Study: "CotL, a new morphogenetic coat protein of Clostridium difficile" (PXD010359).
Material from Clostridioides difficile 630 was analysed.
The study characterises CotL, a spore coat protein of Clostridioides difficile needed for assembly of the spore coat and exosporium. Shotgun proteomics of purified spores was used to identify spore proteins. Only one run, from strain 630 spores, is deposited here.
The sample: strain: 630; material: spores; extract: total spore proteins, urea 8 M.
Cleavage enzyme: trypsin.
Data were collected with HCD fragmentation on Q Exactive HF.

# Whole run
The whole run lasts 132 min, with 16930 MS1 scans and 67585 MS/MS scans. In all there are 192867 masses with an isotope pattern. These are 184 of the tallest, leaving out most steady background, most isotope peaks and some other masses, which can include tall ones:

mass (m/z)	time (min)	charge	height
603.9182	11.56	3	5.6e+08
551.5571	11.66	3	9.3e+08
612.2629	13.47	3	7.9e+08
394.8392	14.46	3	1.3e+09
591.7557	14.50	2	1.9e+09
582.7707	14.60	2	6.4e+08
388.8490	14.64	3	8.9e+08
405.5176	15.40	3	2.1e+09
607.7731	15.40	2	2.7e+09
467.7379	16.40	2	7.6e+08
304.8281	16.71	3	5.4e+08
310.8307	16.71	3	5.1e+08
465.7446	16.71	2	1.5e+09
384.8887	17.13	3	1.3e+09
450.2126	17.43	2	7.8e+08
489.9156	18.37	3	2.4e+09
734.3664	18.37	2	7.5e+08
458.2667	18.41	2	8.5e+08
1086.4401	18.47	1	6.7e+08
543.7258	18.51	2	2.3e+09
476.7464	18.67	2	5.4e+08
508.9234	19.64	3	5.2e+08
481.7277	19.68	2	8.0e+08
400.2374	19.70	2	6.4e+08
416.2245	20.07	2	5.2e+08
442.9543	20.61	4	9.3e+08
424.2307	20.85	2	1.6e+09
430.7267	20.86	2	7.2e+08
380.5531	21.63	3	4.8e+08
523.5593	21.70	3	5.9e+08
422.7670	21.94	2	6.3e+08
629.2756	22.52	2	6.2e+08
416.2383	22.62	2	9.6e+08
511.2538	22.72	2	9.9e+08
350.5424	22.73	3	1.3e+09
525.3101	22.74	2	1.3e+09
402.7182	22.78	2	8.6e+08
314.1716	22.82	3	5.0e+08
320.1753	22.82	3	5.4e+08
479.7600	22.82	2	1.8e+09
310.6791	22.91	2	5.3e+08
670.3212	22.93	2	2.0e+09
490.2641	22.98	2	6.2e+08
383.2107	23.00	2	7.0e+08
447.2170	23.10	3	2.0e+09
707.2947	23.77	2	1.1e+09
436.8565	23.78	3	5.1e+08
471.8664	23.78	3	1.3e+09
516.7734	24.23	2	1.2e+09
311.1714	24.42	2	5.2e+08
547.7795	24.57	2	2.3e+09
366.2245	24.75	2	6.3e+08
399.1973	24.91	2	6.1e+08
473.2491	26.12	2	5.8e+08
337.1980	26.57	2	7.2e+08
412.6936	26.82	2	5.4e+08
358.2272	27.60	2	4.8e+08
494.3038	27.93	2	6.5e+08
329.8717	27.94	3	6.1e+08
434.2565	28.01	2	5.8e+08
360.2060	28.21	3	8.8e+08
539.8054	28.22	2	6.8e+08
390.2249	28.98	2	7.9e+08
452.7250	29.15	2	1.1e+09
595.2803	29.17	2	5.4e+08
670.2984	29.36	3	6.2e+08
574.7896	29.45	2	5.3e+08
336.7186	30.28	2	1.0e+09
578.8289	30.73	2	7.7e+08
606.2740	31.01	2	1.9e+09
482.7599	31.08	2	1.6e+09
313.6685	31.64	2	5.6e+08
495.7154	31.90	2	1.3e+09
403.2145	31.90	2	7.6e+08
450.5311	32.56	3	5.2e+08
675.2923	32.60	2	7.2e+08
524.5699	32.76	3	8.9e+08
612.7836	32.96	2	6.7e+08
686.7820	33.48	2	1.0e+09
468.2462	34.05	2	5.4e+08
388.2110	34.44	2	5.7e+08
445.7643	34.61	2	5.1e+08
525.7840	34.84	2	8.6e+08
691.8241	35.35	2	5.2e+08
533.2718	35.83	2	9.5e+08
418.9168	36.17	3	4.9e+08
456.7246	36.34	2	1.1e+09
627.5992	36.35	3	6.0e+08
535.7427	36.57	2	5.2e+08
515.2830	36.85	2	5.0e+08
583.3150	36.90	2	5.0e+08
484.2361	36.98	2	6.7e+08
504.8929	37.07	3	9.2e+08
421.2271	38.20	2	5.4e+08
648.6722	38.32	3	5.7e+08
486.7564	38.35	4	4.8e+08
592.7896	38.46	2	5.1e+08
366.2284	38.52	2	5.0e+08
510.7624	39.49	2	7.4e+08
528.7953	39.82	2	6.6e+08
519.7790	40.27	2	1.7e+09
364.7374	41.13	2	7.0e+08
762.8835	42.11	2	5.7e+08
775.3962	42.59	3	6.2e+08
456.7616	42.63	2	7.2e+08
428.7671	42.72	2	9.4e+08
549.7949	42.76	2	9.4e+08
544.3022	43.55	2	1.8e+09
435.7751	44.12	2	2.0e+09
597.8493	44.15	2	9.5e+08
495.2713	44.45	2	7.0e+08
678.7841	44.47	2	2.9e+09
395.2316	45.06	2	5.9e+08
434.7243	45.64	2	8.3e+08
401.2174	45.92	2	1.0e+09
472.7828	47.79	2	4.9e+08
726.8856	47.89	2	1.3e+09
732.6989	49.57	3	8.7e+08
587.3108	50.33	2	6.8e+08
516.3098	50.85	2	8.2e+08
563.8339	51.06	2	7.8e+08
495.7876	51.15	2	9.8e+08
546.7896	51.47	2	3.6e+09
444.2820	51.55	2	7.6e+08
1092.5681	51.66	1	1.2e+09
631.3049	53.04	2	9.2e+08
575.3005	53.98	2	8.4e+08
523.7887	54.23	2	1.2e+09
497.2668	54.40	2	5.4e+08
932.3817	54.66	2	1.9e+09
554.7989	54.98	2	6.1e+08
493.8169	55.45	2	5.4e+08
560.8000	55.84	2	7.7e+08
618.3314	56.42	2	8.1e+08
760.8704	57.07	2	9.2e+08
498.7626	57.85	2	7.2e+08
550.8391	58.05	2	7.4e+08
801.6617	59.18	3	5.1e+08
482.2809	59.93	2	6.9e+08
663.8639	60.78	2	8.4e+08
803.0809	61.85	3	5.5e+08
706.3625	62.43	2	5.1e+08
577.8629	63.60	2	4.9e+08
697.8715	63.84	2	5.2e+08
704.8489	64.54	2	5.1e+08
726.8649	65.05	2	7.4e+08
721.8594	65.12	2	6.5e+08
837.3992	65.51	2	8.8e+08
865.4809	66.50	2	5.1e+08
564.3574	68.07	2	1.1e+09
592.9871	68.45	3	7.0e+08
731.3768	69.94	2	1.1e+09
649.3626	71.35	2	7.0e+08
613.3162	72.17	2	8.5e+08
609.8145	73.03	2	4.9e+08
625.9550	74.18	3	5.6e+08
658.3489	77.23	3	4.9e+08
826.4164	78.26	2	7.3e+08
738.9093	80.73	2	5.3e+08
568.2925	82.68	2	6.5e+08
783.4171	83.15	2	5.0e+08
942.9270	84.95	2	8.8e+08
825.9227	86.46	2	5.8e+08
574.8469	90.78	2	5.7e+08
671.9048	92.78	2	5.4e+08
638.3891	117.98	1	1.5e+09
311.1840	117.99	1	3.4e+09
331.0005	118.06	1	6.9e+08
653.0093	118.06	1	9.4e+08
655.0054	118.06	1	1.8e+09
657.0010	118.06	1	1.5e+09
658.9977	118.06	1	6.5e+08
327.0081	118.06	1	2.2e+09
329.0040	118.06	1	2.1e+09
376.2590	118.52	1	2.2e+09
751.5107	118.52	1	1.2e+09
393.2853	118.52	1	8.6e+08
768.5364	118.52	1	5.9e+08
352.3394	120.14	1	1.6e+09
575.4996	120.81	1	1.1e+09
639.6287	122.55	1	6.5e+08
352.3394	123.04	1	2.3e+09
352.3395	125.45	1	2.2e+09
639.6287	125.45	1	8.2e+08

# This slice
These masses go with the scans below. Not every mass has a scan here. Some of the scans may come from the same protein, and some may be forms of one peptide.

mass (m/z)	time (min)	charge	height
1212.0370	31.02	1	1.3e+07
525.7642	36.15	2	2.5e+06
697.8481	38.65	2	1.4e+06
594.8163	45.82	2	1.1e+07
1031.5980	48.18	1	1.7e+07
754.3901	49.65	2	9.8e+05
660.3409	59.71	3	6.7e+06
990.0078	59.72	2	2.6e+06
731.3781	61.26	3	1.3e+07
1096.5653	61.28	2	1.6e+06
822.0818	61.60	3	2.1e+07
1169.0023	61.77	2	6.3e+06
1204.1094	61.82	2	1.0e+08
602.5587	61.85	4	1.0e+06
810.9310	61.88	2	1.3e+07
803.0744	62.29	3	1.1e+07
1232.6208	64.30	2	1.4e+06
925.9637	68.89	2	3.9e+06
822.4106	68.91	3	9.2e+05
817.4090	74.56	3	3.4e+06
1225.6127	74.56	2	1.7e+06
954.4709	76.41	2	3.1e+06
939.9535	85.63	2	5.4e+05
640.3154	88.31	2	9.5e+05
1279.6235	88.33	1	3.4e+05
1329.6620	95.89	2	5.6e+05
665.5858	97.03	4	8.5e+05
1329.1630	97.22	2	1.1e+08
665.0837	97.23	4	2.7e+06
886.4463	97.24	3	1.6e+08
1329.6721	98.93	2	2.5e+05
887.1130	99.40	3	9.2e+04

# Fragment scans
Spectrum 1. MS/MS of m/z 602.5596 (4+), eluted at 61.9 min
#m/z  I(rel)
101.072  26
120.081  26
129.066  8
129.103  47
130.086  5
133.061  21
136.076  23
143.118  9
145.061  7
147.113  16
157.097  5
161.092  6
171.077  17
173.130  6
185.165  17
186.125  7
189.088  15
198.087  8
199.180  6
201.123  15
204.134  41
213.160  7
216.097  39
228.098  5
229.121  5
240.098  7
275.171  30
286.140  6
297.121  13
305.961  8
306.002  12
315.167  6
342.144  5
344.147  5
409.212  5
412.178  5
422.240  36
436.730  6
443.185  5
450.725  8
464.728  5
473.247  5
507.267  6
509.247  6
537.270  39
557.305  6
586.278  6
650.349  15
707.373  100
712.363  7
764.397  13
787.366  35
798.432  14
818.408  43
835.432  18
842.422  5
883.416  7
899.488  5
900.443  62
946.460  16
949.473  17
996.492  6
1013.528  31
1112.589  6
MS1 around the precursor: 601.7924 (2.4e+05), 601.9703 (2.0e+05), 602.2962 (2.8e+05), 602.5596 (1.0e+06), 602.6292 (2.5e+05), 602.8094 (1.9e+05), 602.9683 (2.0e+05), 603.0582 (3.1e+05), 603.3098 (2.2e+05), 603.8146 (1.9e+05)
Assignments: y1 +K (147.113); y2 +G (204.134); y3 +A (275.171); y4 +F (422.240); y5 +D (537.270); y6 +L (650.349); y7 +G (707.373); y8 +Q (835.432); b2 +TN (216.097); b3 +V (315.167); b5 +NK (557.305); b7 +DD (787.366); b8 +I (900.443); b8^2 (450.725); b9 +L (1013.528); b9^2 (507.267); b10 +V (1112.589); y1-H2O (129.103); y1-NH3 (130.086); y2-H2O (186.125); y8-NH3 (818.408); y8-H2O^2 (409.212); y9-NH3 (946.460); y9-H2O^2 (473.247); b2-H2O (198.087); b8-NH3 (883.416); b9-NH3 (996.492); b16-NH3^2 (842.422); AG internal (129.066); SG internal (145.061); TS-CO internal (161.092); TS-H2O internal (171.077); VT-CO internal (173.130); LV-CO internal (185.165); TS internal (189.088); VT internal (201.123); LV internal (213.160); DI internal (229.121); GLD internal (286.140); DDI internal (344.147); Imm-Q (101.072); Imm-F (120.081)
Top hit: TNVNKDDILVTSGSQQGLDFAGK
ID confidence: 99%
Protein: Aminotransferase (CD630_36640, Q181R8)

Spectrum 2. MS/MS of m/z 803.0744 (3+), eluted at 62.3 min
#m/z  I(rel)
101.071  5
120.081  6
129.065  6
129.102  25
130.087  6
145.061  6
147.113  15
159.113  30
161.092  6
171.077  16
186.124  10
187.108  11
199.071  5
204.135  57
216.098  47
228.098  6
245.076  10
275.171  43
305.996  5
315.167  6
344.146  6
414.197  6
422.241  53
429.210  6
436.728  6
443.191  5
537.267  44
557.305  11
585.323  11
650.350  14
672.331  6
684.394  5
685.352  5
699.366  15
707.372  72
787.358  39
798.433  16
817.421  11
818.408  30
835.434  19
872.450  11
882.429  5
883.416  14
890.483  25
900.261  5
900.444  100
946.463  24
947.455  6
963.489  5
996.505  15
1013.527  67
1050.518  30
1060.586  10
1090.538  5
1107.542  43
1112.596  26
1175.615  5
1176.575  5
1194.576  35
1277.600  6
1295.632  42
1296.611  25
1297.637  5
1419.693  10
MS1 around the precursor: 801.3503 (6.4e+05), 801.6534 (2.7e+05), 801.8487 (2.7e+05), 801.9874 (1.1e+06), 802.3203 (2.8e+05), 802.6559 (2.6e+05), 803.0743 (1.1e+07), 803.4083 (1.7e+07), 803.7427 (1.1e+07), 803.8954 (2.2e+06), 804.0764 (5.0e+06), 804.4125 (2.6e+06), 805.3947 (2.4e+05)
The same neutral mass as scan 1, in a different charge state and at about the same time. The peaks in common include scan 1's y1, y2, y3, y4, y5, y6, y7 and y8.
Assignments: y1 +K (147.113); y2 +G (204.135); y3 +A (275.171); y4 +F (422.241); y5 +D (537.267); y6 +L (650.350); y7 +G (707.372); y8 +Q (835.434); y9 +Q (963.489); y10 +S (1050.518); y11 +G (1107.542); y12 +S (1194.576); y13 +T (1295.632); b2 +TN (216.098); b3 +V (315.167); b4 +N (429.210); b5 +K (557.305); b6 +D (672.331); b7 +D (787.358); b8 +I (900.444); b9 +L (1013.527); b10 +V (1112.596); y1-H2O (129.102); y1-NH3 (130.087); y2-H2O (186.124); y2-NH3 (187.108); y8-H2O (817.421); y8-NH3 (818.408); y9-NH3 (946.463); y12-H2O (1176.575); b2-NH3 (199.071); b8-H2O (882.429); b8-NH3 (883.416); b9-NH3 (996.505); a8 (872.450); AG internal (129.065); SG internal (145.061); DDI internal (344.146); QGLD internal (414.197); Imm-Q (101.071); Imm-F (120.081)
Top hit: TNVNKDDILVTSGSQQGLDFAGK
ID confidence: 99%
Protein: Aminotransferase (CD630_36640, Q181R8)

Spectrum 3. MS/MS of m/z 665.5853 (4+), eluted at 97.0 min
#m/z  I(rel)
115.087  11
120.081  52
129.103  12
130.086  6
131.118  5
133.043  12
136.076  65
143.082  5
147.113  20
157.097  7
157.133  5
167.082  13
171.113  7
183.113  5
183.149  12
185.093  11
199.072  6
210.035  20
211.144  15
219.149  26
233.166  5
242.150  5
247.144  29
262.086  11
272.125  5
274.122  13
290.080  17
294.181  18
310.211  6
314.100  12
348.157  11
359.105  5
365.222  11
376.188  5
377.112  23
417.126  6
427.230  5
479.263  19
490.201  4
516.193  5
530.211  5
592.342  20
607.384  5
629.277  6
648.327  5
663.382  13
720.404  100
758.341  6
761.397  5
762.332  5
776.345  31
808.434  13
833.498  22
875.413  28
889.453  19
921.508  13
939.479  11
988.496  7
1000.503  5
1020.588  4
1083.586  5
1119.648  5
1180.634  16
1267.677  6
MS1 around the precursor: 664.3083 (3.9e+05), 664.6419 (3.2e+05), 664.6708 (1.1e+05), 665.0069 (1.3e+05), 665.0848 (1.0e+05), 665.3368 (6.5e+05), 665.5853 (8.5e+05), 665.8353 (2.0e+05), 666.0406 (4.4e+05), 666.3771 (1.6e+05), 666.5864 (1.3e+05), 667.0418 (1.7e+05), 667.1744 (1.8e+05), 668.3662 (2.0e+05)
Assignments: y1 +K (147.113); y2 +F (294.181); y3 +A (365.222); y3^2 (183.113); y4 +N (479.263); y5 +I (592.342); y6 +A (663.382); y7 +G (720.404); y10 +SYI (1083.586); y11 +P (1180.634); y12 +S (1267.677); b2 +VF (247.144); b7 (776.345); b8 +V (875.413); b9 +I (988.496); y1-H2O (129.103); y1-NH3 (130.086); b7-H2O (758.341); a2 (219.149); SP-CO internal (157.097); SP-H2O internal (167.082); IG internal (171.113); SP internal (185.093); IGA internal (242.150); C(cam)E-CO internal (262.086); GDV internal (272.125); LC(cam) internal (274.122); C(cam)E internal (290.080); PSY internal (348.157); C(cam)ES-H2O internal (359.105); FID internal (376.188); C(cam)ES internal (377.112); DEGD internal (417.126); Imm-F (120.081); Imm-C(cam) (133.043); Imm-Y (136.076)
Top hit: VFIDEGDVILC(cam)ESPSYIGAINAFK picked at isotope +2
ID confidence: 99%
Protein: Aminotransferase (CD630_36640, Q181R8)

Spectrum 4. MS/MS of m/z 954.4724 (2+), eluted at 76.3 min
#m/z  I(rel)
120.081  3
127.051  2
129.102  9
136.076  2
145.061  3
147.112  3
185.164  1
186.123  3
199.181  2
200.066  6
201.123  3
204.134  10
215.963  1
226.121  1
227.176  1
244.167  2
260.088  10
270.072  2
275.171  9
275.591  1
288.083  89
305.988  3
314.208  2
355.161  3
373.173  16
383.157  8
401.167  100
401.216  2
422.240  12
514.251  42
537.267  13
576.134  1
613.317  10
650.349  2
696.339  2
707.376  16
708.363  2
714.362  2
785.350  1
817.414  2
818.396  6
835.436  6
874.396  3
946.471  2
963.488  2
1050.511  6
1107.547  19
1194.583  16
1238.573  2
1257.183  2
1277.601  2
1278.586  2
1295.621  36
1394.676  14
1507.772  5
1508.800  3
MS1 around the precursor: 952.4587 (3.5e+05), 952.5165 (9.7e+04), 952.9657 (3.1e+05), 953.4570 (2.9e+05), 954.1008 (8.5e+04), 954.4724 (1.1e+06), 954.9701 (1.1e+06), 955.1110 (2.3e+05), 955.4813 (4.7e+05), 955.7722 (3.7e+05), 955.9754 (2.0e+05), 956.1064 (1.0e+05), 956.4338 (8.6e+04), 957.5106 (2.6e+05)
Relative to scan 2, the neutral mass is about 499.27 Da lighter. The peaks in common include scan 2's y6, y7, y8, y9, y10, y11, y12 and y13. Shifted by that mass: that scan's b7 to 288.083 (b2 here), b8 to 401.167 (b3 here), b9 to 514.251 (b4 here), b10 to 613.317 (b5 here).
Assignments: y1 +K (147.112); y2 +G (204.134); y3 +A (275.171); y4 +F (422.240); y5 +D (537.267); y6 +L (650.349); y7 +G (707.376); y8 +Q (835.436); y9 +Q (963.488); y10 +S (1050.511); y11 +G (1107.547); y12 +S (1194.583); y13 +T (1295.621); y14 +V (1394.676); y15 +L (1507.772); b2 +(cam)-DD (288.083); b3 +I (401.167); b4 +L (514.251); b5 +V (613.317); b6 +T (714.362); y1-H2O (129.102); y2-H2O (186.123); y8-H2O (817.414); y8-NH3 (818.396); y9-NH3 (946.471); y13-H2O (1277.601); y13-NH3 (1278.586); b2-H2O (270.072); b3-H2O (383.157); a1 (145.061); a2 (260.088); a3 (373.173); IL-CO internal (199.181); VT internal (201.123); IL internal (227.176); LVT internal (314.208); Imm-F (120.081)
Top hit: (cam)-DDILVTSGSQQGLDFAGK
ID confidence: 65%
Other contenders: anything else (35%)
Protein: Aminotransferase (CD630_36640, Q181R8), if the peptide is right

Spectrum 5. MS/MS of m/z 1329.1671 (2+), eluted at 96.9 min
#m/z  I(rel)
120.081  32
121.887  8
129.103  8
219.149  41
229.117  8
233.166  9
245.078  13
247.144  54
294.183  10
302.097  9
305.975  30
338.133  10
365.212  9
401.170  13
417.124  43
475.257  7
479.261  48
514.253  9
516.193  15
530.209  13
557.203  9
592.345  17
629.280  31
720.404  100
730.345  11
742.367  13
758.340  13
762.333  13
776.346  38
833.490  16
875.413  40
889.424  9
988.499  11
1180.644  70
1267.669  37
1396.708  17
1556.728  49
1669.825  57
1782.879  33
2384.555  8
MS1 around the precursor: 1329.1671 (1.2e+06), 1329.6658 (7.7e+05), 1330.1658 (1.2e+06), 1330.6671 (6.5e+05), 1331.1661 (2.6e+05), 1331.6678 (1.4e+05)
Assignments: y2 +FK (294.183); y4 +NA (479.261); y5 +I (592.345); y7 +GA (720.404); y8 +I (833.490); y11 +PSY (1180.644); y12 +S (1267.669); y13 +E (1396.708); y14 +C(cam) (1556.728); y15 +L (1669.825); b2 +VF (247.144); b4 +ID (475.257); b7 +EGD (776.346); b8 +V (875.413); b9 +I (988.499); y1-H2O (129.103); b7-H2O (758.340); a2 (219.149); ID internal (229.117); DE internal (245.078); DEG internal (302.097); EGDV internal (401.170); DEGD internal (417.124); Imm-F (120.081)
Top hit: VFIDEGDVILC(cam)ESPSYIGAINAFK
ID confidence: 99%
Protein: Aminotransferase (CD630_36640, Q181R8)

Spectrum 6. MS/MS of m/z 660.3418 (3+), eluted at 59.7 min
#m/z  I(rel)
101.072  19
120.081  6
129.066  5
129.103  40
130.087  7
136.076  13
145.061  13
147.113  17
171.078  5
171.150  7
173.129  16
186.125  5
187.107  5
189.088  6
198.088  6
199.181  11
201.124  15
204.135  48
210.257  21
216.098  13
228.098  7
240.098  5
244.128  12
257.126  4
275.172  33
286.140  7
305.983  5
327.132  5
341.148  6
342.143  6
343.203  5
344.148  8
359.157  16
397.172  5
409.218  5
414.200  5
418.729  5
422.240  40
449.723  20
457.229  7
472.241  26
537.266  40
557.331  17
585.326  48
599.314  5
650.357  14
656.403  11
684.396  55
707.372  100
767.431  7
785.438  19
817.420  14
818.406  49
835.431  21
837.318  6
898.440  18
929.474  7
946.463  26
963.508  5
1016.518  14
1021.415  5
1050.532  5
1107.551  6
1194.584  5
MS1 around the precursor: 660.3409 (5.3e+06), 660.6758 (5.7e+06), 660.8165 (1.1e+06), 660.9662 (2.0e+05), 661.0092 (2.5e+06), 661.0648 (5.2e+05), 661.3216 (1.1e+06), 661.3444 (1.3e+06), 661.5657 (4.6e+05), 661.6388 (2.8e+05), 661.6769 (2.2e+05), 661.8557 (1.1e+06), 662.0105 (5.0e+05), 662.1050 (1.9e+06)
Against scan 2, the neutral mass is about 428.20 Da lighter. Shared peaks include scan 2's y5, y6, y7, y8, y9, y10, y11 and y12. Shifted by that mass: that scan's b6 to 244.128 (b2 here), b7 to 359.157 (b3 here), b8 to 472.241 (b4 here), b9 to 585.326 (b5 here), b10 to 684.396 (b6 here).
Assignments: y1 +K (147.113); y2 +G (204.135); y3 +A (275.172); y4 +F (422.240); y5 +D (537.266); y6 +L (650.357); y7 +G (707.372); y8 +Q (835.431); y9 +Q (963.508); y10 +S (1050.532); y11 +G (1107.551); y12 +S (1194.584); b2 +KD (244.128); b3 +D (359.157); b4 +I (472.241); b5 +L (585.326); b6 +V (684.396); b7 +T (785.438); b10 +SGS (1016.518); y1-H2O (129.103); y1-NH3 (130.087); y2-H2O (186.125); y2-NH3 (187.107); y8-H2O (817.420); y8-NH3 (818.406); y8-H2O^2 (409.218); y9-NH3 (946.463); b3-H2O (341.148); b3-H2O^2 (171.078); b7-H2O (767.431); a5 (557.331); a6 (656.403); AG internal (129.066); SG internal (145.061); VT-CO internal (173.129); TS internal (189.088); SQ-H2O internal (198.088); VT internal (201.124); SQ internal (216.098); QQ internal (257.126); GLD internal (286.140); DDI internal (344.148); QGLD internal (414.200); DDIL internal (457.229); Imm-Q (101.072); Imm-F (120.081)
Top hit: KDDILVTSGSQQGLDFAGK
ID confidence: 99%
Protein: Aminotransferase (CD630_36640, Q181R8)

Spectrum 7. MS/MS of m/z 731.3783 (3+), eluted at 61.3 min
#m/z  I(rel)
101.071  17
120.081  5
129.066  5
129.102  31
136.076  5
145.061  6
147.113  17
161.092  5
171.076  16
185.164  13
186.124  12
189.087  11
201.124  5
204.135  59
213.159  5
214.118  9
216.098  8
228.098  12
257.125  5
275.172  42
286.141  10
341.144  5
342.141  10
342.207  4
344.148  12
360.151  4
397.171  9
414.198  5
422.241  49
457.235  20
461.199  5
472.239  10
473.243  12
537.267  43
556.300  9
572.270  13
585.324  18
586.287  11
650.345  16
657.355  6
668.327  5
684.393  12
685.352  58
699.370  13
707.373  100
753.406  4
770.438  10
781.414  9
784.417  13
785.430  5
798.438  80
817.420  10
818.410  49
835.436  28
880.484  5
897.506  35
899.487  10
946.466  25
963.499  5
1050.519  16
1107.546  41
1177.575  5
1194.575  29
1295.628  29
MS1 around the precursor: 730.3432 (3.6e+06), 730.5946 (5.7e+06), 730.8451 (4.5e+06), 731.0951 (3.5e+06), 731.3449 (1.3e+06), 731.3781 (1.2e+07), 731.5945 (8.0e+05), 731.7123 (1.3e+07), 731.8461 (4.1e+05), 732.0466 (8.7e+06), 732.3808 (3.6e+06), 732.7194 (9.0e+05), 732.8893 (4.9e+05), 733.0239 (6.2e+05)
Relative to scan 6, this peptide measures about 213.11 Da heavier. Recurring here: scan 6's y5, y6, y7, y8, y9, y10, y11 and y12. Moved by the same mass: that scan's b3 to 572.270 (b5 here), b4 to 685.352 (b6 here), b5 to 798.438 (b7 here), b6 to 897.506 (b8 here).
Assignments: y1 +K (147.113); y2 +G (204.135); y3 +A (275.172); y4 +F (422.241); y5 +D (537.267); y6 +L (650.345); y7 +G (707.373); y8 +Q (835.436); y9 +Q (963.499); y10 +S (1050.519); y11 +G (1107.546); y12 +S (1194.575); y13 +T (1295.628); b2 +VN (214.118); b5 +KDD (572.270); b6 +I (685.352); b7 +L (798.438); b8 +V (897.506); y1-H2O (129.102); y8-H2O (817.420); y8-NH3 (818.410); y9-NH3 (946.466); y9-H2O^2 (473.243); b6-NH3 (668.327); b7-NH3 (781.414); b8-NH3 (880.484); a2 (186.124); a6 (657.355); a7 (770.438); AG internal (129.066); SG internal (145.061); TS-CO internal (161.092); TS-H2O internal (171.076); LV-CO internal (185.164); TS internal (189.087); VT internal (201.124); LV internal (213.159); SQ internal (216.098); QQ internal (257.125); GLD internal (286.141); DDI internal (344.148); SGSQ internal (360.151); QGLD internal (414.198); KDDI internal (472.239); Imm-Q (101.071); Imm-F (120.081)
Top hit: VNKDDILVTSGSQQGLDFAGK
ID confidence: 99%
Protein: Aminotransferase (CD630_36640, Q181R8)

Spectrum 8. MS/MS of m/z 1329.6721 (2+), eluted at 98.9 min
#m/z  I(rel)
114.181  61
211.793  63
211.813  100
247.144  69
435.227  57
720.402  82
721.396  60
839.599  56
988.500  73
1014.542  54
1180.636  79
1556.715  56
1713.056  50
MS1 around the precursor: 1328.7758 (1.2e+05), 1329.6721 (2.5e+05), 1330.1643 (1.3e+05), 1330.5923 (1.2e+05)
Assignments: y7 (720.402); y11 (1180.636); b2 +VF (247.144); b9 (988.500)
Top hit: VFIDEGDVILC(cam)ESPSYIGAINAFK picked at isotope +1
ID confidence: 60%
Other contenders: anything else (40%)
Protein: Aminotransferase (CD630_36640, Q181R8), if the peptide is right

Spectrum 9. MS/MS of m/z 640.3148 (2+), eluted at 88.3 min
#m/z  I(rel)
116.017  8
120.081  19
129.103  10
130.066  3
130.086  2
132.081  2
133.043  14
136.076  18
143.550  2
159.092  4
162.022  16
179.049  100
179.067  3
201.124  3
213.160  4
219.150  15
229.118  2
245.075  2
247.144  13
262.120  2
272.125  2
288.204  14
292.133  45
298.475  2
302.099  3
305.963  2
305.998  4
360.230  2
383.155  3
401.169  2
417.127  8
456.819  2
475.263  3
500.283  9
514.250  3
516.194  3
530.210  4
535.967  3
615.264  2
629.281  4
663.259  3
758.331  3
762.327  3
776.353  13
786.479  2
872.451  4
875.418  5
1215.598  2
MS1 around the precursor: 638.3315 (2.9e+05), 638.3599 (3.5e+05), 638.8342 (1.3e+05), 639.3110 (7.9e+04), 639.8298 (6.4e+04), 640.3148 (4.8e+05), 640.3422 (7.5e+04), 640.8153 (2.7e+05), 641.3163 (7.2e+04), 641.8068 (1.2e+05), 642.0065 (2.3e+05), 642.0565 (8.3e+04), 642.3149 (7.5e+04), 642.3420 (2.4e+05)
Compared with scan 5, the neutral mass is about 1377.70 Da lighter. Shared peaks include scan 5's b2, b4, b7 and b8.
Assignments: y1 +C(cam) (179.049); y2 +L (292.133); b2 +VF (247.144); b3 +I (360.230); b4 +D (475.263); b7 +EGD (776.353); b8 +V (875.418); b7-H2O (758.331); a2 (219.150); ID-CO internal (201.124); VI internal (213.160); ID internal (229.118); GDV internal (272.125); DEG internal (302.099); EGDV internal (401.169); DEGD internal (417.127); Imm-F (120.081); Imm-C(cam) (133.043)
Top hit: VFIDEGDVILC(cam)
ID confidence: 99%
Protein: Aminotransferase (CD630_36640, Q181R8)

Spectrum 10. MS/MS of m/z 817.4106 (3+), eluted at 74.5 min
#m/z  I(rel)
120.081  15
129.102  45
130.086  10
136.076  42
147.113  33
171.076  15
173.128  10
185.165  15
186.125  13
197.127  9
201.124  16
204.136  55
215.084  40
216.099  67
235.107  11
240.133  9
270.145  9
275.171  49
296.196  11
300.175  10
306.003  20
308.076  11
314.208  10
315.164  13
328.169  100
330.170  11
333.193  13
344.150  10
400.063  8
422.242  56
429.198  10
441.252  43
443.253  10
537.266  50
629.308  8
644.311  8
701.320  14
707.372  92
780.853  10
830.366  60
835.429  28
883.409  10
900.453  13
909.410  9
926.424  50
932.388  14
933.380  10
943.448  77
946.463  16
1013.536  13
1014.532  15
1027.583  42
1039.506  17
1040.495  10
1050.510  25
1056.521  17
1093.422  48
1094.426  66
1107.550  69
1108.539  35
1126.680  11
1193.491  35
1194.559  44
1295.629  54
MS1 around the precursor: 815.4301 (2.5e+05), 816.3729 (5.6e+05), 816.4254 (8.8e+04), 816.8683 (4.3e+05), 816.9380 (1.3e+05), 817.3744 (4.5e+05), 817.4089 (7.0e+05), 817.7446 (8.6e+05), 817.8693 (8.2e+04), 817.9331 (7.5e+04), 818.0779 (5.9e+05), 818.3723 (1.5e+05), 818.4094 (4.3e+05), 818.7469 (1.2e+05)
Against scan 1, the neutral mass is about 43.00 Da heavier. Shared peaks include scan 1's b3, y1, y2, y3, y4, y5, y7 and y8. Shifted by that mass: that scan's b7 to 830.366, b8 to 943.448, b9 to 1056.521.
Assignments: y1 +K (147.113); y2 +G (204.136); y3 +A (275.171); y4 +F (422.242); y5 +D (537.266); y7 +GL (707.372); y8 +Q (835.429); y10 +SQ (1050.510); y11 +G (1107.550); y12 +S (1194.559); y13 +T (1295.629); b2 +TN (216.099); b3 +V (315.164); b7 (830.366); b8 +I (943.448); b9 +L (1056.521); y1-H2O (129.102); y1-NH3 (130.086); y2-H2O (186.125); y9-NH3 (946.463); b8-NH3 (926.424); b9-NH3 (1039.506); VT-CO internal (173.128); VT internal (201.124); LVT-H2O internal (296.196); LVT internal (314.208); Imm-F (120.081)
Top hit: TNVNK(carb)DDILVTSGSQQGLDFAGK
ID confidence: 85%
Other contenders: anything else (15%)
Protein: Aminotransferase (CD630_36640, Q181R8)

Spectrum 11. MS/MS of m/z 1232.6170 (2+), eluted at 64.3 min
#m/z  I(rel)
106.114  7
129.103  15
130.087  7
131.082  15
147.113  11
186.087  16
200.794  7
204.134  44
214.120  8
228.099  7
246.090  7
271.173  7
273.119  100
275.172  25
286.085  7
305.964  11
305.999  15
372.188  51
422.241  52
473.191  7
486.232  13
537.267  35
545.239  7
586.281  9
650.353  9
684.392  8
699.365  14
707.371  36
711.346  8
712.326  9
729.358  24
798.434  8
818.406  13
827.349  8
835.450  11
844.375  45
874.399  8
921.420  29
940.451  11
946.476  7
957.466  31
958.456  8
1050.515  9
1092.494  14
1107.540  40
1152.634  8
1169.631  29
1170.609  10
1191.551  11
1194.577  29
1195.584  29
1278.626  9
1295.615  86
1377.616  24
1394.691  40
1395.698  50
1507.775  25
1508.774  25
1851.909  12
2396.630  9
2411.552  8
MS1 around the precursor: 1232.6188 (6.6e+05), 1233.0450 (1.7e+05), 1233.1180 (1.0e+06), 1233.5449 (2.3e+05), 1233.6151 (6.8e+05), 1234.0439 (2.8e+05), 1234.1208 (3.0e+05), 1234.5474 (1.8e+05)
Against scan 1, this peptide measures about 57.01 Da heavier. The peaks in common include scan 1's y1, y2, y3, y4, y5, y6 and y7. Moved by the same mass: scan 1's b3 to 372.188, b7 to 844.375, b8 to 957.466.
Assignments: y1 +K (147.113); y2 +G (204.134); y3 +A (275.172); y4 +F (422.241); y5 +D (537.267); y6 +L (650.353); y7 +G (707.371); y10 +SQQ (1050.515); y11 +G (1107.540); y12 +S (1194.577); y13 +T (1295.615); y14 +V (1394.691); y15 +L (1507.775); b2 +(cam)-TN (273.119); b3 +V (372.188); b4 +N (486.232); b6 +KD (729.358); b7 +D (844.375); b8 +I (957.466); y1-H2O (129.103); y1-NH3 (130.087); y8-NH3 (818.406); b6-H2O (711.346); b6-NH3 (712.326); b7-NH3 (827.349); a1 (131.082); QG internal (186.087); NV internal (214.120); y12+i (1195.584); y14+i (1395.698); y15+i (1508.774)
Top hit: (cam)-TNVNKDDILVTSGSQQGLDFAGK
ID confidence: 70%
Other contenders: anything else (30%)
Protein: Aminotransferase (CD630_36640, Q181R8), if the peptide is right

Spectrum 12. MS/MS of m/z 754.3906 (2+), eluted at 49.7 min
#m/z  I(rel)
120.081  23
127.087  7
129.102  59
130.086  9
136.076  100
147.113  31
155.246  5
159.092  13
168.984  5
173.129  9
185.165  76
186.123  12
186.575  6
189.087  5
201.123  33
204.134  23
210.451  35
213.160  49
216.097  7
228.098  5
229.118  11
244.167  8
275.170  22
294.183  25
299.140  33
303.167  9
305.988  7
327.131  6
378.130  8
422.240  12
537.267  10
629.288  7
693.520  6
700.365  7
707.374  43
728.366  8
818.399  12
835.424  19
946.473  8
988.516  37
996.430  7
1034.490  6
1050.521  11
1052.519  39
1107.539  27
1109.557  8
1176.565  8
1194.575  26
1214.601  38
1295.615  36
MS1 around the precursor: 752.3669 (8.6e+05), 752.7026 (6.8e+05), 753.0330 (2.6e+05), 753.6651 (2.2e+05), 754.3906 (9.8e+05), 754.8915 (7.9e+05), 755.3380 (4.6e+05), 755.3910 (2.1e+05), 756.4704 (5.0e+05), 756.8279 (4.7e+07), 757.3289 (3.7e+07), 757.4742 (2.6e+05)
Compared with scan 6, this peptide measures about 471.24 Da lighter. Recurring here: that scan's y3, y4, y5, y7, y8, y10, y11 and y12. Moved by the same mass: that scan's b6 to 213.160 (b2 here).
Assignments: y1 +K (147.113); y2 +G (204.134); y3 +A (275.170); y4 +F (422.240); y5 +D (537.267); y7 +GL (707.374); y8 +Q (835.424); y10 +SQ (1050.521); y11 +G (1107.539); y12 +S (1194.575); y13 +T (1295.615); b2 +LV (213.160); y1-H2O (129.102); y1-NH3 (130.086); y2-H2O (186.123); y8-NH3 (818.399); y9-NH3 (946.473); y12-H2O (1176.565); a2 (185.165); VT-CO internal (173.129); TS internal (189.087); VT internal (201.123); SQ internal (216.097); LD internal (229.118); Imm-F (120.081)
Top hit: LVTSGSQQGLDFAGK
ID confidence: 99%
Protein: Aminotransferase (CD630_36640, Q181R8)

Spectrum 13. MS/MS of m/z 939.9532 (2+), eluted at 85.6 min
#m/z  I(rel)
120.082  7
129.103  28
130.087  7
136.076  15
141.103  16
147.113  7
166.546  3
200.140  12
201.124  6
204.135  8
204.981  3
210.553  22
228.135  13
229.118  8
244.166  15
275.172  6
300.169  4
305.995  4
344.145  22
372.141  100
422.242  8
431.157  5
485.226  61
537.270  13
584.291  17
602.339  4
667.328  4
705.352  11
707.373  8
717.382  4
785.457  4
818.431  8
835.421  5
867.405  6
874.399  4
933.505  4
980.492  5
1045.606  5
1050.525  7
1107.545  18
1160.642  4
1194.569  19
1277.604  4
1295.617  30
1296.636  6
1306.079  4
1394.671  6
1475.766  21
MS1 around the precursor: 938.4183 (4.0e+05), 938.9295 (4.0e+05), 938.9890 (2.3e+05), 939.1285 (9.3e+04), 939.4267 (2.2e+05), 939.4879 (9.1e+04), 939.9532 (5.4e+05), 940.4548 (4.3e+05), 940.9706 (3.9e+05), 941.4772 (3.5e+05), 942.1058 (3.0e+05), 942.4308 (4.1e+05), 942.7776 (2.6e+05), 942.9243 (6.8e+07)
Relative to scan 6, this peptide measures about 100.11 Da lighter. Shared peaks include that scan's y3, y4, y5, y7, y8, y10, y11 and y12. Shifted by that mass: that scan's b5 to 485.226 (b4 here), b6 to 584.291 (b5 here).
Assignments: y1 +K (147.113); y2 +G (204.135); y3 +A (275.172); y4 +F (422.242); y5 +D (537.270); y7 +GL (707.373); y8 +Q (835.421); y10 +SQ (1050.525); y11 +G (1107.545); y12 +S (1194.569); y13 +T (1295.617); b3 +(fo)-DDI (372.141); b4 +L (485.226); b5 +V (584.291); y1-H2O (129.103); y1-NH3 (130.087); y13-H2O (1277.604); b6-H2O (667.328); a3 (344.145); VT internal (201.124); DI internal (229.118); Imm-F (120.082)
Top hit: (fo)-DDILVTSGSQQGLDFAGK
ID confidence: 85%
Other contenders: anything else (15%)
Protein: Aminotransferase (CD630_36640, Q181R8)

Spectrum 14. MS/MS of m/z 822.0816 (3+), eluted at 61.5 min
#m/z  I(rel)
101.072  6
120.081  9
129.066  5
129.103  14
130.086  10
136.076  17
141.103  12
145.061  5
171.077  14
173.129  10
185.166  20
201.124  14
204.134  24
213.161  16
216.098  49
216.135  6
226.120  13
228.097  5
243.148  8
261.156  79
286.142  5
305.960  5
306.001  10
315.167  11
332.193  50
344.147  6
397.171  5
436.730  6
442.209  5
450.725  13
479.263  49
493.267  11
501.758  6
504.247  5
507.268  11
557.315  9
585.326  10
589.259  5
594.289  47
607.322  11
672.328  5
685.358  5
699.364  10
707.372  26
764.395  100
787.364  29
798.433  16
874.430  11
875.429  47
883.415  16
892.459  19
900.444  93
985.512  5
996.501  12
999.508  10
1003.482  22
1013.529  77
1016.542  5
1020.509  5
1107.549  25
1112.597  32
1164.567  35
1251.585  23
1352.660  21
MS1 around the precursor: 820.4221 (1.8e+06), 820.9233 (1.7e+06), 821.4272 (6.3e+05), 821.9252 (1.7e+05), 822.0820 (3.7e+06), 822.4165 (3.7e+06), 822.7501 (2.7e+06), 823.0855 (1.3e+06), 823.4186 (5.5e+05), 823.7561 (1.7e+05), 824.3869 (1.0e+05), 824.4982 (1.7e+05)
Assignments: nothing assigned
Top hit: not identified

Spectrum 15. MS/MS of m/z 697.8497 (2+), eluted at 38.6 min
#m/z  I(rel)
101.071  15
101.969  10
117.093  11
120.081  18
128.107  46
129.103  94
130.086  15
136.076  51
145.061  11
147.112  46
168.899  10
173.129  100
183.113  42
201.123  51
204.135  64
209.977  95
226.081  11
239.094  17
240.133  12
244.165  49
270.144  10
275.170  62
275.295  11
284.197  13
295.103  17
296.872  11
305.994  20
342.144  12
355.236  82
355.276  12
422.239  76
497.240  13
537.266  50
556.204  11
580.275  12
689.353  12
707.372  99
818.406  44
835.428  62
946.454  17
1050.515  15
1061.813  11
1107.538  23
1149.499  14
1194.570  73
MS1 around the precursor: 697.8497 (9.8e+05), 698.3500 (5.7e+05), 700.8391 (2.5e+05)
Relative to scan 12, this peptide measures about 113.08 Da lighter. The peaks in common include that scan's y3, y4, y5, y7, y8, y10, y11 and y12.
Assignments: y1 +K (147.112); y2 +G (204.135); y3 +A (275.170); y4 +F (422.239); y5 +D (537.266); y7 +GL (707.372); y8 +Q (835.428); y10 +SQ (1050.515); y11 +G (1107.538); y12 +S (1194.570); b2 +VT (201.123); y1-H2O (129.103); y1-NH3 (130.086); y8-NH3 (818.406); y9-NH3 (946.454); b2-H2O (183.113); b3-H2O (270.144); a2 (173.129); SG internal (145.061); Imm-Q (101.071); Imm-F (120.081)
Top hit: VTSGSQQGLDFAGK
ID confidence: 99%
Protein: Aminotransferase (CD630_36640, Q181R8)

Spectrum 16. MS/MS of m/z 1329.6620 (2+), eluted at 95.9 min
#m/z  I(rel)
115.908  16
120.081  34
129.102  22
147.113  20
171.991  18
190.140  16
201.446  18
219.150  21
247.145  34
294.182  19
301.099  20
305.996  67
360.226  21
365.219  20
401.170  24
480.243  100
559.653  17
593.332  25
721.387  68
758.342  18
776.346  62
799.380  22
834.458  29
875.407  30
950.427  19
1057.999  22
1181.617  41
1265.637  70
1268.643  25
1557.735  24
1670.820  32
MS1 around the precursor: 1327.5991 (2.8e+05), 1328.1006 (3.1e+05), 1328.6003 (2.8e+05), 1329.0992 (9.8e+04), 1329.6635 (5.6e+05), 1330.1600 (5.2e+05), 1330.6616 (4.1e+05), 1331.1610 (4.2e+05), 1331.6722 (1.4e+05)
Compared with scan 5, this peptide measures about 0.99 Da heavier. Recurring here: scan 5's b2, b7, b8 and y2. Shifted by that mass: scan 5's y4 to 480.243, y5 to 593.332, y7 to 721.387, y11 to 1181.617, y12 to 1268.643.
Assignments: y1 +K (147.113); y2 +F (294.182); y3 +A (365.219); y4 +N(deam) (480.243); y5 +I (593.332); y7 +GA (721.387); y8 +I (834.458); y11 +PSY (1181.617); y12 +S (1268.643); y14 +C(cam)E (1557.735); y15 +L (1670.820); b2 +VF (247.145); b3 +I (360.226); b7 (776.346); b8 +V (875.407); y1-H2O (129.102); b7-H2O (758.342); a2 (219.150); EGDV internal (401.170); Imm-F (120.081)
Top hit: VFIDEGDVILC(cam)ESPSYIGAIN(deam)AFK
ID confidence: 90%
Protein: Aminotransferase (CD630_36640, Q181R8)

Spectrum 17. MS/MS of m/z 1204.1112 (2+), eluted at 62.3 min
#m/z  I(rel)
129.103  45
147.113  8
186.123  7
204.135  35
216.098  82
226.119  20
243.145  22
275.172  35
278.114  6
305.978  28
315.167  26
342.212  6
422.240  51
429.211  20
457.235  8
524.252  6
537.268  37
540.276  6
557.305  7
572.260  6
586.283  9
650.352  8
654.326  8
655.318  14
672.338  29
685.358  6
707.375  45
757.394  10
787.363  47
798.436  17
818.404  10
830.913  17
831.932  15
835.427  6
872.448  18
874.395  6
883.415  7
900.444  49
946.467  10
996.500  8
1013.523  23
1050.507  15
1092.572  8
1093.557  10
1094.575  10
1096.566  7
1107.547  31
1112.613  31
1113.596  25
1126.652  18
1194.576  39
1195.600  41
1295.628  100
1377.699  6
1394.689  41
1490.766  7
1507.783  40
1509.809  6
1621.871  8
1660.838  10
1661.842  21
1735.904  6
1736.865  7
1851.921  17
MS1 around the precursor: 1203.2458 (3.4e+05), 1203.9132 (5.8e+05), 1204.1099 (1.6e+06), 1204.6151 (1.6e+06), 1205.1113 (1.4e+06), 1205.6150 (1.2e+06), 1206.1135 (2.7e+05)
Same neutral mass as scan 1, at another charge and at about the same time. Shared peaks include scan 1's y1, y2, y3, y4, y5, y6, y7 and y8.
Assignments: y1 +K (147.113); y2 +G (204.135); y3 +A (275.172); y4 +F (422.240); y5 +D (537.268); y6 +L (650.352); y7 +G (707.375); y8 +Q (835.427); y11 +GSQ (1107.547); y12 +S (1194.576); y13 +T (1295.628); y14 +V (1394.689); y15 +L (1507.783); y17 +DI (1735.904); y21^2 (1096.566); b2 +TN (216.098); b3 +V (315.167); b4 +N (429.211); b5 +K (557.305); b6 +D (672.338); b7 +D (787.363); b8 +I (900.444); b9 +L (1013.523); y1-H2O (129.103); y2-H2O (186.123); y8-NH3 (818.404); y9-NH3 (946.467); y15-NH3 (1490.766); b5-NH3 (540.276); b6-H2O (654.326); b8-NH3 (883.415); b9-NH3 (996.500); b10-H2O (1094.575); a8 (872.448); precursor-NH3^2 (1195.600); NK internal (243.145); VNK internal (342.212)
Top hit: TNVNKDDILVTSGSQQGLDFAGK
ID confidence: 99%
Protein: Aminotransferase (CD630_36640, Q181R8)

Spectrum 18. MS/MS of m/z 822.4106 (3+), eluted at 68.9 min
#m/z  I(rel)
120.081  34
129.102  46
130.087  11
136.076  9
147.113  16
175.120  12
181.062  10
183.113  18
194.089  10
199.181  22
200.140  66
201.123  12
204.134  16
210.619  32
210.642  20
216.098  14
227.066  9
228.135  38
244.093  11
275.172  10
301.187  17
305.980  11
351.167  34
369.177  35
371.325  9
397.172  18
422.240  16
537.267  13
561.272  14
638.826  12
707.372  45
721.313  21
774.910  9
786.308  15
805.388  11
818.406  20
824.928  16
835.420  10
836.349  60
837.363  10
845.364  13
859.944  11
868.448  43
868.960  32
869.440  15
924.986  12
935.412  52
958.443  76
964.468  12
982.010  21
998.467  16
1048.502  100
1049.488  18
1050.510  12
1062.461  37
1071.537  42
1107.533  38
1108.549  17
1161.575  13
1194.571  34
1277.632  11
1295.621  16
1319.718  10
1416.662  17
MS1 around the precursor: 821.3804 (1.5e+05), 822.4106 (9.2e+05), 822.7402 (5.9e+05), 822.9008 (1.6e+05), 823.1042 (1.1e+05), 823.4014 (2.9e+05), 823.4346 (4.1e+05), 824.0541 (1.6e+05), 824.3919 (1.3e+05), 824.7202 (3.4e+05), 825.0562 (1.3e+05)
Relative to scan 1, the neutral mass is about 58.00 Da heavier. Shared peaks include scan 1's b2, y1, y2, y3, y4, y5 and y7. Moved by the same mass: scan 1's b7 to 845.364, b8 to 958.443, b9 to 1071.537.
Assignments: y1 +K (147.113); y2 +G (204.134); y3 +A (275.172); y4 +F (422.240); y5 +D (537.267); y7 +GL (707.372); y10 +SQQ (1050.510); y11 +G (1107.533); y12 +S (1194.571); y13 +T (1295.621); y17^2 (868.448); b2 +TN (216.098); b7 (845.364); b8 +I (958.443); b9 +L (1071.537); y1-H2O (129.102); y1-NH3 (130.087); y8-NH3 (818.406); Imm-F (120.081)
Top hit: TNVNK(cm)DDILVTSGSQQGLDFAGK
ID confidence: 70%
Other contenders: anything else (30%)
Protein: Aminotransferase (CD630_36640, Q181R8), if the peptide is right

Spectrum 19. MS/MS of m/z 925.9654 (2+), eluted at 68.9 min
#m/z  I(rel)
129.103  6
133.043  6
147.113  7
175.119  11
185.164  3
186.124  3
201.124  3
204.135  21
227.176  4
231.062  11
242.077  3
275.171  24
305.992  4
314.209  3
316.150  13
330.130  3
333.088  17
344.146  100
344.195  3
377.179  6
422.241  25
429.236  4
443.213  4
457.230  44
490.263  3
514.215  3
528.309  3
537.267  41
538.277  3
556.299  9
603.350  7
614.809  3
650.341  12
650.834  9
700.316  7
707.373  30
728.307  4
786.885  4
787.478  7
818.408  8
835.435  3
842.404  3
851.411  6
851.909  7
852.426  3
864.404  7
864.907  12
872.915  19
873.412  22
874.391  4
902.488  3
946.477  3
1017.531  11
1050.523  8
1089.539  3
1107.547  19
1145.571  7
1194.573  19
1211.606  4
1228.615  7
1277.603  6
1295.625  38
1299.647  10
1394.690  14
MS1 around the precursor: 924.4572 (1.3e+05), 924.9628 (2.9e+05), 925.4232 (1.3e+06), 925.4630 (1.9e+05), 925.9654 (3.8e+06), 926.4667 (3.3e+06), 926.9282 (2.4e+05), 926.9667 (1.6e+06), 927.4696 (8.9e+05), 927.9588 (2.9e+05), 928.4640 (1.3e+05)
Relative to scan 13, the neutral mass is about 27.98 Da lighter. Recurring here: that scan's y4, y5, y7, y8, y10, y11, y12 and y13.
Assignments: y1 +K (147.113); y2 +G (204.135); y3 +A (275.171); y4 +F (422.241); y5 +D (537.267); y7 +GL (707.373); y8 +Q (835.435); y10 +SQ (1050.523); y11 +G (1107.547); y12 +S (1194.573); y13 +T (1295.625); y14 +V (1394.690); b2 +DD (231.062); b3 +I (344.146); b4 +L (457.230); b5 +V (556.299); y1-H2O (129.103); y2-H2O (186.124); y8-NH3 (818.408); y11-H2O (1089.539); y13-H2O (1277.603); a3 (316.150); a4 (429.236); VT internal (201.124); IL internal (227.176); LVT internal (314.209)
Top hit: DDILVTSGSQQGLDFAGK
ID confidence: 90%
Protein: Aminotransferase (CD630_36640, Q181R8)

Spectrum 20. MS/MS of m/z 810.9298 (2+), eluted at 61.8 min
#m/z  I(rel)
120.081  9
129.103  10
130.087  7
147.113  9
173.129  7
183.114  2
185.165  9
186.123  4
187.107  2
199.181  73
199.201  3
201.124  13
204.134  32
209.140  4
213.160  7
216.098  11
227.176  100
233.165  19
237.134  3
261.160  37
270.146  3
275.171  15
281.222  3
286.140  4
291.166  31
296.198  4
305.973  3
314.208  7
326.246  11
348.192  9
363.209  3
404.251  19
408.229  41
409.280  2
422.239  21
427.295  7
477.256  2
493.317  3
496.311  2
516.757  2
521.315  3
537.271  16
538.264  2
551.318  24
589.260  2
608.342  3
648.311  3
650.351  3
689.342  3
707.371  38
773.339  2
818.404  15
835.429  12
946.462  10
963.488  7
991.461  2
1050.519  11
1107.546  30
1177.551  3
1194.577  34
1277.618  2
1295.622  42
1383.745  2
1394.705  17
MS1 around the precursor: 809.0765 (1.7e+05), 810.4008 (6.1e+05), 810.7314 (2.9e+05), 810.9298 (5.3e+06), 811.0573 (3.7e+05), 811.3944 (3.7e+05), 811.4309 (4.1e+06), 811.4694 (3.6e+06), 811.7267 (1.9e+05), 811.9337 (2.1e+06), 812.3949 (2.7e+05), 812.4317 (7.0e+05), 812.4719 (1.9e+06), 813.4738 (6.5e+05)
Relative to scan 12, this peptide measures about 113.08 Da heavier. Recurring here: that scan's y4, y5, y7, y8, y10, y11, y12 and y13. Moved by the same mass: scan 12's b2 to 326.246 (b3 here).
Assignments: y1 +K (147.113); y2 +G (204.134); y3 +A (275.171); y4 +F (422.239); y5 +D (537.271); y6 +L (650.351); y7 +G (707.371); y8 +Q (835.429); y9 +Q (963.488); y10 +S (1050.519); y11 +G (1107.546); y12 +S (1194.577); y13 +T (1295.622); y13^2 (648.311); y14 +V (1394.705); b2 +IL (227.176); b3 +V (326.246); b4 +T (427.295); y1-H2O (129.103); y1-NH3 (130.087); y2-H2O (186.123); y2-NH3 (187.107); y8-NH3 (818.404); y9-NH3 (946.462); y10-H2O^2 (516.757); y12-NH3 (1177.551); y13-H2O (1277.618); y14-NH3^2 (689.342); b4-H2O (409.280); b5-H2O (496.311); a2 (199.181); VT-CO internal (173.129); VT-H2O internal (183.114); LV-CO internal (185.165); VT internal (201.124); LV internal (213.160); SQ internal (216.098); GLD internal (286.140); LVT-H2O internal (296.198); LVT internal (314.208); Imm-F (120.081)
Top hit: ILVTSGSQQGLDFAGK
ID confidence: 99%
Protein: Aminotransferase (CD630_36640, Q181R8)

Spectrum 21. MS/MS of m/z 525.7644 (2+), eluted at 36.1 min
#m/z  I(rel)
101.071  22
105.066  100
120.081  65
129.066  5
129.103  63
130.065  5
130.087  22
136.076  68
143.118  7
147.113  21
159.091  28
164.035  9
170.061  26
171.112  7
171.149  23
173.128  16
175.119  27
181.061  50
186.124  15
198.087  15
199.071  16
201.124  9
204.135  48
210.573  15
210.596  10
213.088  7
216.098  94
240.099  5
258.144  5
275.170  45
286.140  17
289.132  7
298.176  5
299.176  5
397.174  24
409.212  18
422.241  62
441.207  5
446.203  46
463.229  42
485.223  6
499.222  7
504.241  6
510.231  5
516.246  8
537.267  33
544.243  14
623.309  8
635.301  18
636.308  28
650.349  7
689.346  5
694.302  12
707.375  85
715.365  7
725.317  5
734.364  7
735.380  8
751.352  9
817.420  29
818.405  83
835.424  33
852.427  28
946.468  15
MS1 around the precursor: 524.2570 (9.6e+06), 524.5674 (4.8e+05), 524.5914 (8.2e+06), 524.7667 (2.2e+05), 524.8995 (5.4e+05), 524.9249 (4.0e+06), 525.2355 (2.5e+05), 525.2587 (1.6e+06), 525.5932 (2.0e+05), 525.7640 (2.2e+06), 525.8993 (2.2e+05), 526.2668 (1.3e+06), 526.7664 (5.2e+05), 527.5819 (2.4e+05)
Against scan 15, this peptide measures about 344.17 Da lighter. Shared peaks include scan 15's y1, y2, y3, y4, y5, y7 and y8.
Assignments: y1 +K (147.113); y2 +G (204.135); y3 +A (275.170); y4 +F (422.241); y5 +D (537.267); y6 +L (650.349); y7 +G (707.375); y8 +Q (835.424); b2 +SQ (216.098); y1-H2O (129.103); y1-NH3 (130.087); y2-H2O (186.124); y3-NH3 (258.144); y8-H2O (817.420); y8-NH3 (818.405); y8-H2O^2 (409.212); y9-NH3 (946.468); b2-H2O (198.087); b2-NH3 (199.071); AG internal (129.066); GL-CO internal (143.118); GL internal (171.112); GLD internal (286.140); Imm-Q (101.071); Imm-F (120.081)
Top hit: SQQGLDFAGK
ID confidence: 99%
Protein: Aminotransferase (CD630_36640, Q181R8)

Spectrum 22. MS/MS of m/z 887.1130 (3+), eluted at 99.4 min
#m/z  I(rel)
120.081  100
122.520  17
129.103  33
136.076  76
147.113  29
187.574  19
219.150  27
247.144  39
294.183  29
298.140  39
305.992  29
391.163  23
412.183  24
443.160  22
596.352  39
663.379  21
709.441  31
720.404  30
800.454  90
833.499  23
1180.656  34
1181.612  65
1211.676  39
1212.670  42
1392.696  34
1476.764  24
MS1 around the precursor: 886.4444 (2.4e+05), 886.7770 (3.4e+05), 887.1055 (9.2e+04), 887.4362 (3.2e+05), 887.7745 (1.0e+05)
Assignments: y1 +K (147.113); y2 +F (294.183); y6 (663.379); y7 +G (720.404); y8 +I (833.499); y11 +PSY (1180.656); b2 +VF (247.144); y1-H2O (129.103); a2 (219.150); Imm-F (120.081); Imm-Y (136.076)
Top hit: VFIDEGDVILC(cam)ESPSYIGAINAFK picked at isotope +2
ID confidence: 90%
Protein: Aminotransferase (CD630_36640, Q181R8)

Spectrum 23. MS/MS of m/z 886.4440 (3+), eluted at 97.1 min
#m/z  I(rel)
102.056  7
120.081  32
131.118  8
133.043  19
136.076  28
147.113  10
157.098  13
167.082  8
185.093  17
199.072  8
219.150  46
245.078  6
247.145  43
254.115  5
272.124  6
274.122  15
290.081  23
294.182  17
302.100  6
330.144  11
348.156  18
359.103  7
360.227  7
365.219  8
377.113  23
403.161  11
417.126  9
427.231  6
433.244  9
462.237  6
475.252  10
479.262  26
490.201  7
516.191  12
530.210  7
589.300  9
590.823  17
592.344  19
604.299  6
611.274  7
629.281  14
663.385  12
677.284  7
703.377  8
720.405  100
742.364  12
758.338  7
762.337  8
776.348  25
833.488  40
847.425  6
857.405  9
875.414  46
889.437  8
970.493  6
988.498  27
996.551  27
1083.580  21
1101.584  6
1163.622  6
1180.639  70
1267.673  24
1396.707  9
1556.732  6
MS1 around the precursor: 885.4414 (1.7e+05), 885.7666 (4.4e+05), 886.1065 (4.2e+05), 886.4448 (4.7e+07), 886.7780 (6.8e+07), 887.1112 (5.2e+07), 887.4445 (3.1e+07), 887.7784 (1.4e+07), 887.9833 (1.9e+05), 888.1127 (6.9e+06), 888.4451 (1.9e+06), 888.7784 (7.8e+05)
Same neutral mass as scan 5, at another charge and at about the same time. Recurring here: that scan's y4, y5, y7, y8, y11, y12, y13 and y14.
Assignments: y1 +K (147.113); y2 +F (294.182); y3 +A (365.219); y4 +N (479.262); y5 +I (592.344); y6 +A (663.385); y7 +G (720.405); y8 +I (833.488); y9 +Y (996.551); y10 +S (1083.580); y11 +P (1180.639); y11^2 (590.823); y12 +S (1267.673); y13 +E (1396.707); y14 +C(cam) (1556.732); b2 +VF (247.145); b3 +I (360.227); b4 +D (475.252); b5 +E (604.299); b7 +GD (776.348); b8 +V (875.414); b9 +I (988.498); b10 +L (1101.584); y4-NH3 (462.237); y7-NH3 (703.377); y11-NH3 (1163.622); b7-H2O (758.338); b8-H2O (857.405); b9-H2O (970.493); a2 (219.150); a8 (847.425); SP-CO internal (157.098); SP-H2O internal (167.082); SP internal (185.093); DE internal (245.078); GDV internal (272.124); LC(cam) internal (274.122); C(cam)E internal (290.081); DEG internal (302.100); PSY-H2O internal (330.144); PSY internal (348.156); C(cam)ES-H2O internal (359.103); C(cam)ES internal (377.113); DEGD internal (417.126); LC(cam)ES internal (490.201); PSYIGA internal (589.300); Imm-E (102.056); Imm-F (120.081); Imm-C(cam) (133.043); Imm-Y (136.076)
Top hit: VFIDEGDVILC(cam)ESPSYIGAINAFK
ID confidence: 99%
Protein: Aminotransferase (CD630_36640, Q181R8)

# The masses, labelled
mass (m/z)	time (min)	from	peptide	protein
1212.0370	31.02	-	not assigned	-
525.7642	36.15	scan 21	SQQGLDFAGK	Aminotransferase (Q181R8)
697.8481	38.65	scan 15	VTSGSQQGLDFAGK	Aminotransferase (Q181R8)
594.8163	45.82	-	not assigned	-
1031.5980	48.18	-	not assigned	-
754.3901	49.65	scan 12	LVTSGSQQGLDFAGK	Aminotransferase (Q181R8)
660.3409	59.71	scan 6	KDDILVTSGSQQGLDFAGK	Aminotransferase (Q181R8)
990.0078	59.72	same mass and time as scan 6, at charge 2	KDDILVTSGSQQGLDFAGK	Aminotransferase (Q181R8)
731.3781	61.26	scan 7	VNKDDILVTSGSQQGLDFAGK	Aminotransferase (Q181R8)
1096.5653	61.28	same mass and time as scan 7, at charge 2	VNKDDILVTSGSQQGLDFAGK	Aminotransferase (Q181R8)
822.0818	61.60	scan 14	not assigned	-
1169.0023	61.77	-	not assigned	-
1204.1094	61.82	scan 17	TNVNKDDILVTSGSQQGLDFAGK	Aminotransferase (Q181R8)
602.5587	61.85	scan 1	TNVNKDDILVTSGSQQGLDFAGK	Aminotransferase (Q181R8)
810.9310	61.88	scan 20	ILVTSGSQQGLDFAGK	Aminotransferase (Q181R8)
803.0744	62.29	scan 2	TNVNKDDILVTSGSQQGLDFAGK	Aminotransferase (Q181R8)
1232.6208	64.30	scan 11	(cam)-TNVNKDDILVTSGSQQGLDFAGK (uncertain)	Aminotransferase (Q181R8), if the peptide is right
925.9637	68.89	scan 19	DDILVTSGSQQGLDFAGK	Aminotransferase (Q181R8)
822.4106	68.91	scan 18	TNVNK(cm)DDILVTSGSQQGLDFAGK (uncertain)	Aminotransferase (Q181R8), if the peptide is right
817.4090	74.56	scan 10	TNVNK(carb)DDILVTSGSQQGLDFAGK	Aminotransferase (Q181R8)
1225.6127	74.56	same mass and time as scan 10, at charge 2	TNVNK(carb)DDILVTSGSQQGLDFAGK	Aminotransferase (Q181R8)
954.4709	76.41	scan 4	(cam)-DDILVTSGSQQGLDFAGK (uncertain)	Aminotransferase (Q181R8), if the peptide is right
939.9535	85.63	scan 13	(fo)-DDILVTSGSQQGLDFAGK	Aminotransferase (Q181R8)
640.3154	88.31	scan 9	VFIDEGDVILC(cam)	Aminotransferase (Q181R8)
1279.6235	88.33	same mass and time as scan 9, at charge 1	VFIDEGDVILC(cam)	Aminotransferase (Q181R8)
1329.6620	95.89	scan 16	VFIDEGDVILC(cam)ESPSYIGAIN(deam)AFK	Aminotransferase (Q181R8)
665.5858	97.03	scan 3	VFIDEGDVILC(cam)ESPSYIGAINAFK picked at isotope +2	Aminotransferase (Q181R8)
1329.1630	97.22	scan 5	VFIDEGDVILC(cam)ESPSYIGAINAFK	Aminotransferase (Q181R8)
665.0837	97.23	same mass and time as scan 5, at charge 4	VFIDEGDVILC(cam)ESPSYIGAINAFK	Aminotransferase (Q181R8)
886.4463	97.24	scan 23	VFIDEGDVILC(cam)ESPSYIGAINAFK	Aminotransferase (Q181R8)
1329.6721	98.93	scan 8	VFIDEGDVILC(cam)ESPSYIGAINAFK picked at isotope +1 (uncertain)	Aminotransferase (Q181R8), if the peptide is right
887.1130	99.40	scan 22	VFIDEGDVILC(cam)ESPSYIGAINAFK picked at isotope +2	Aminotransferase (Q181R8)

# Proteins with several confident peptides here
- Scans 1, 2, 3, 5, 6, 7, 9, 10, 12, 13, 15, 16, 17, 19, 20, 21, 22 and 23: 10 peptides of Aminotransferase (CD630_36640, Q181R8). These scans cover residues 88-134 of its 398 residues. Scans 4, 8, 11 and 18 may belong here too.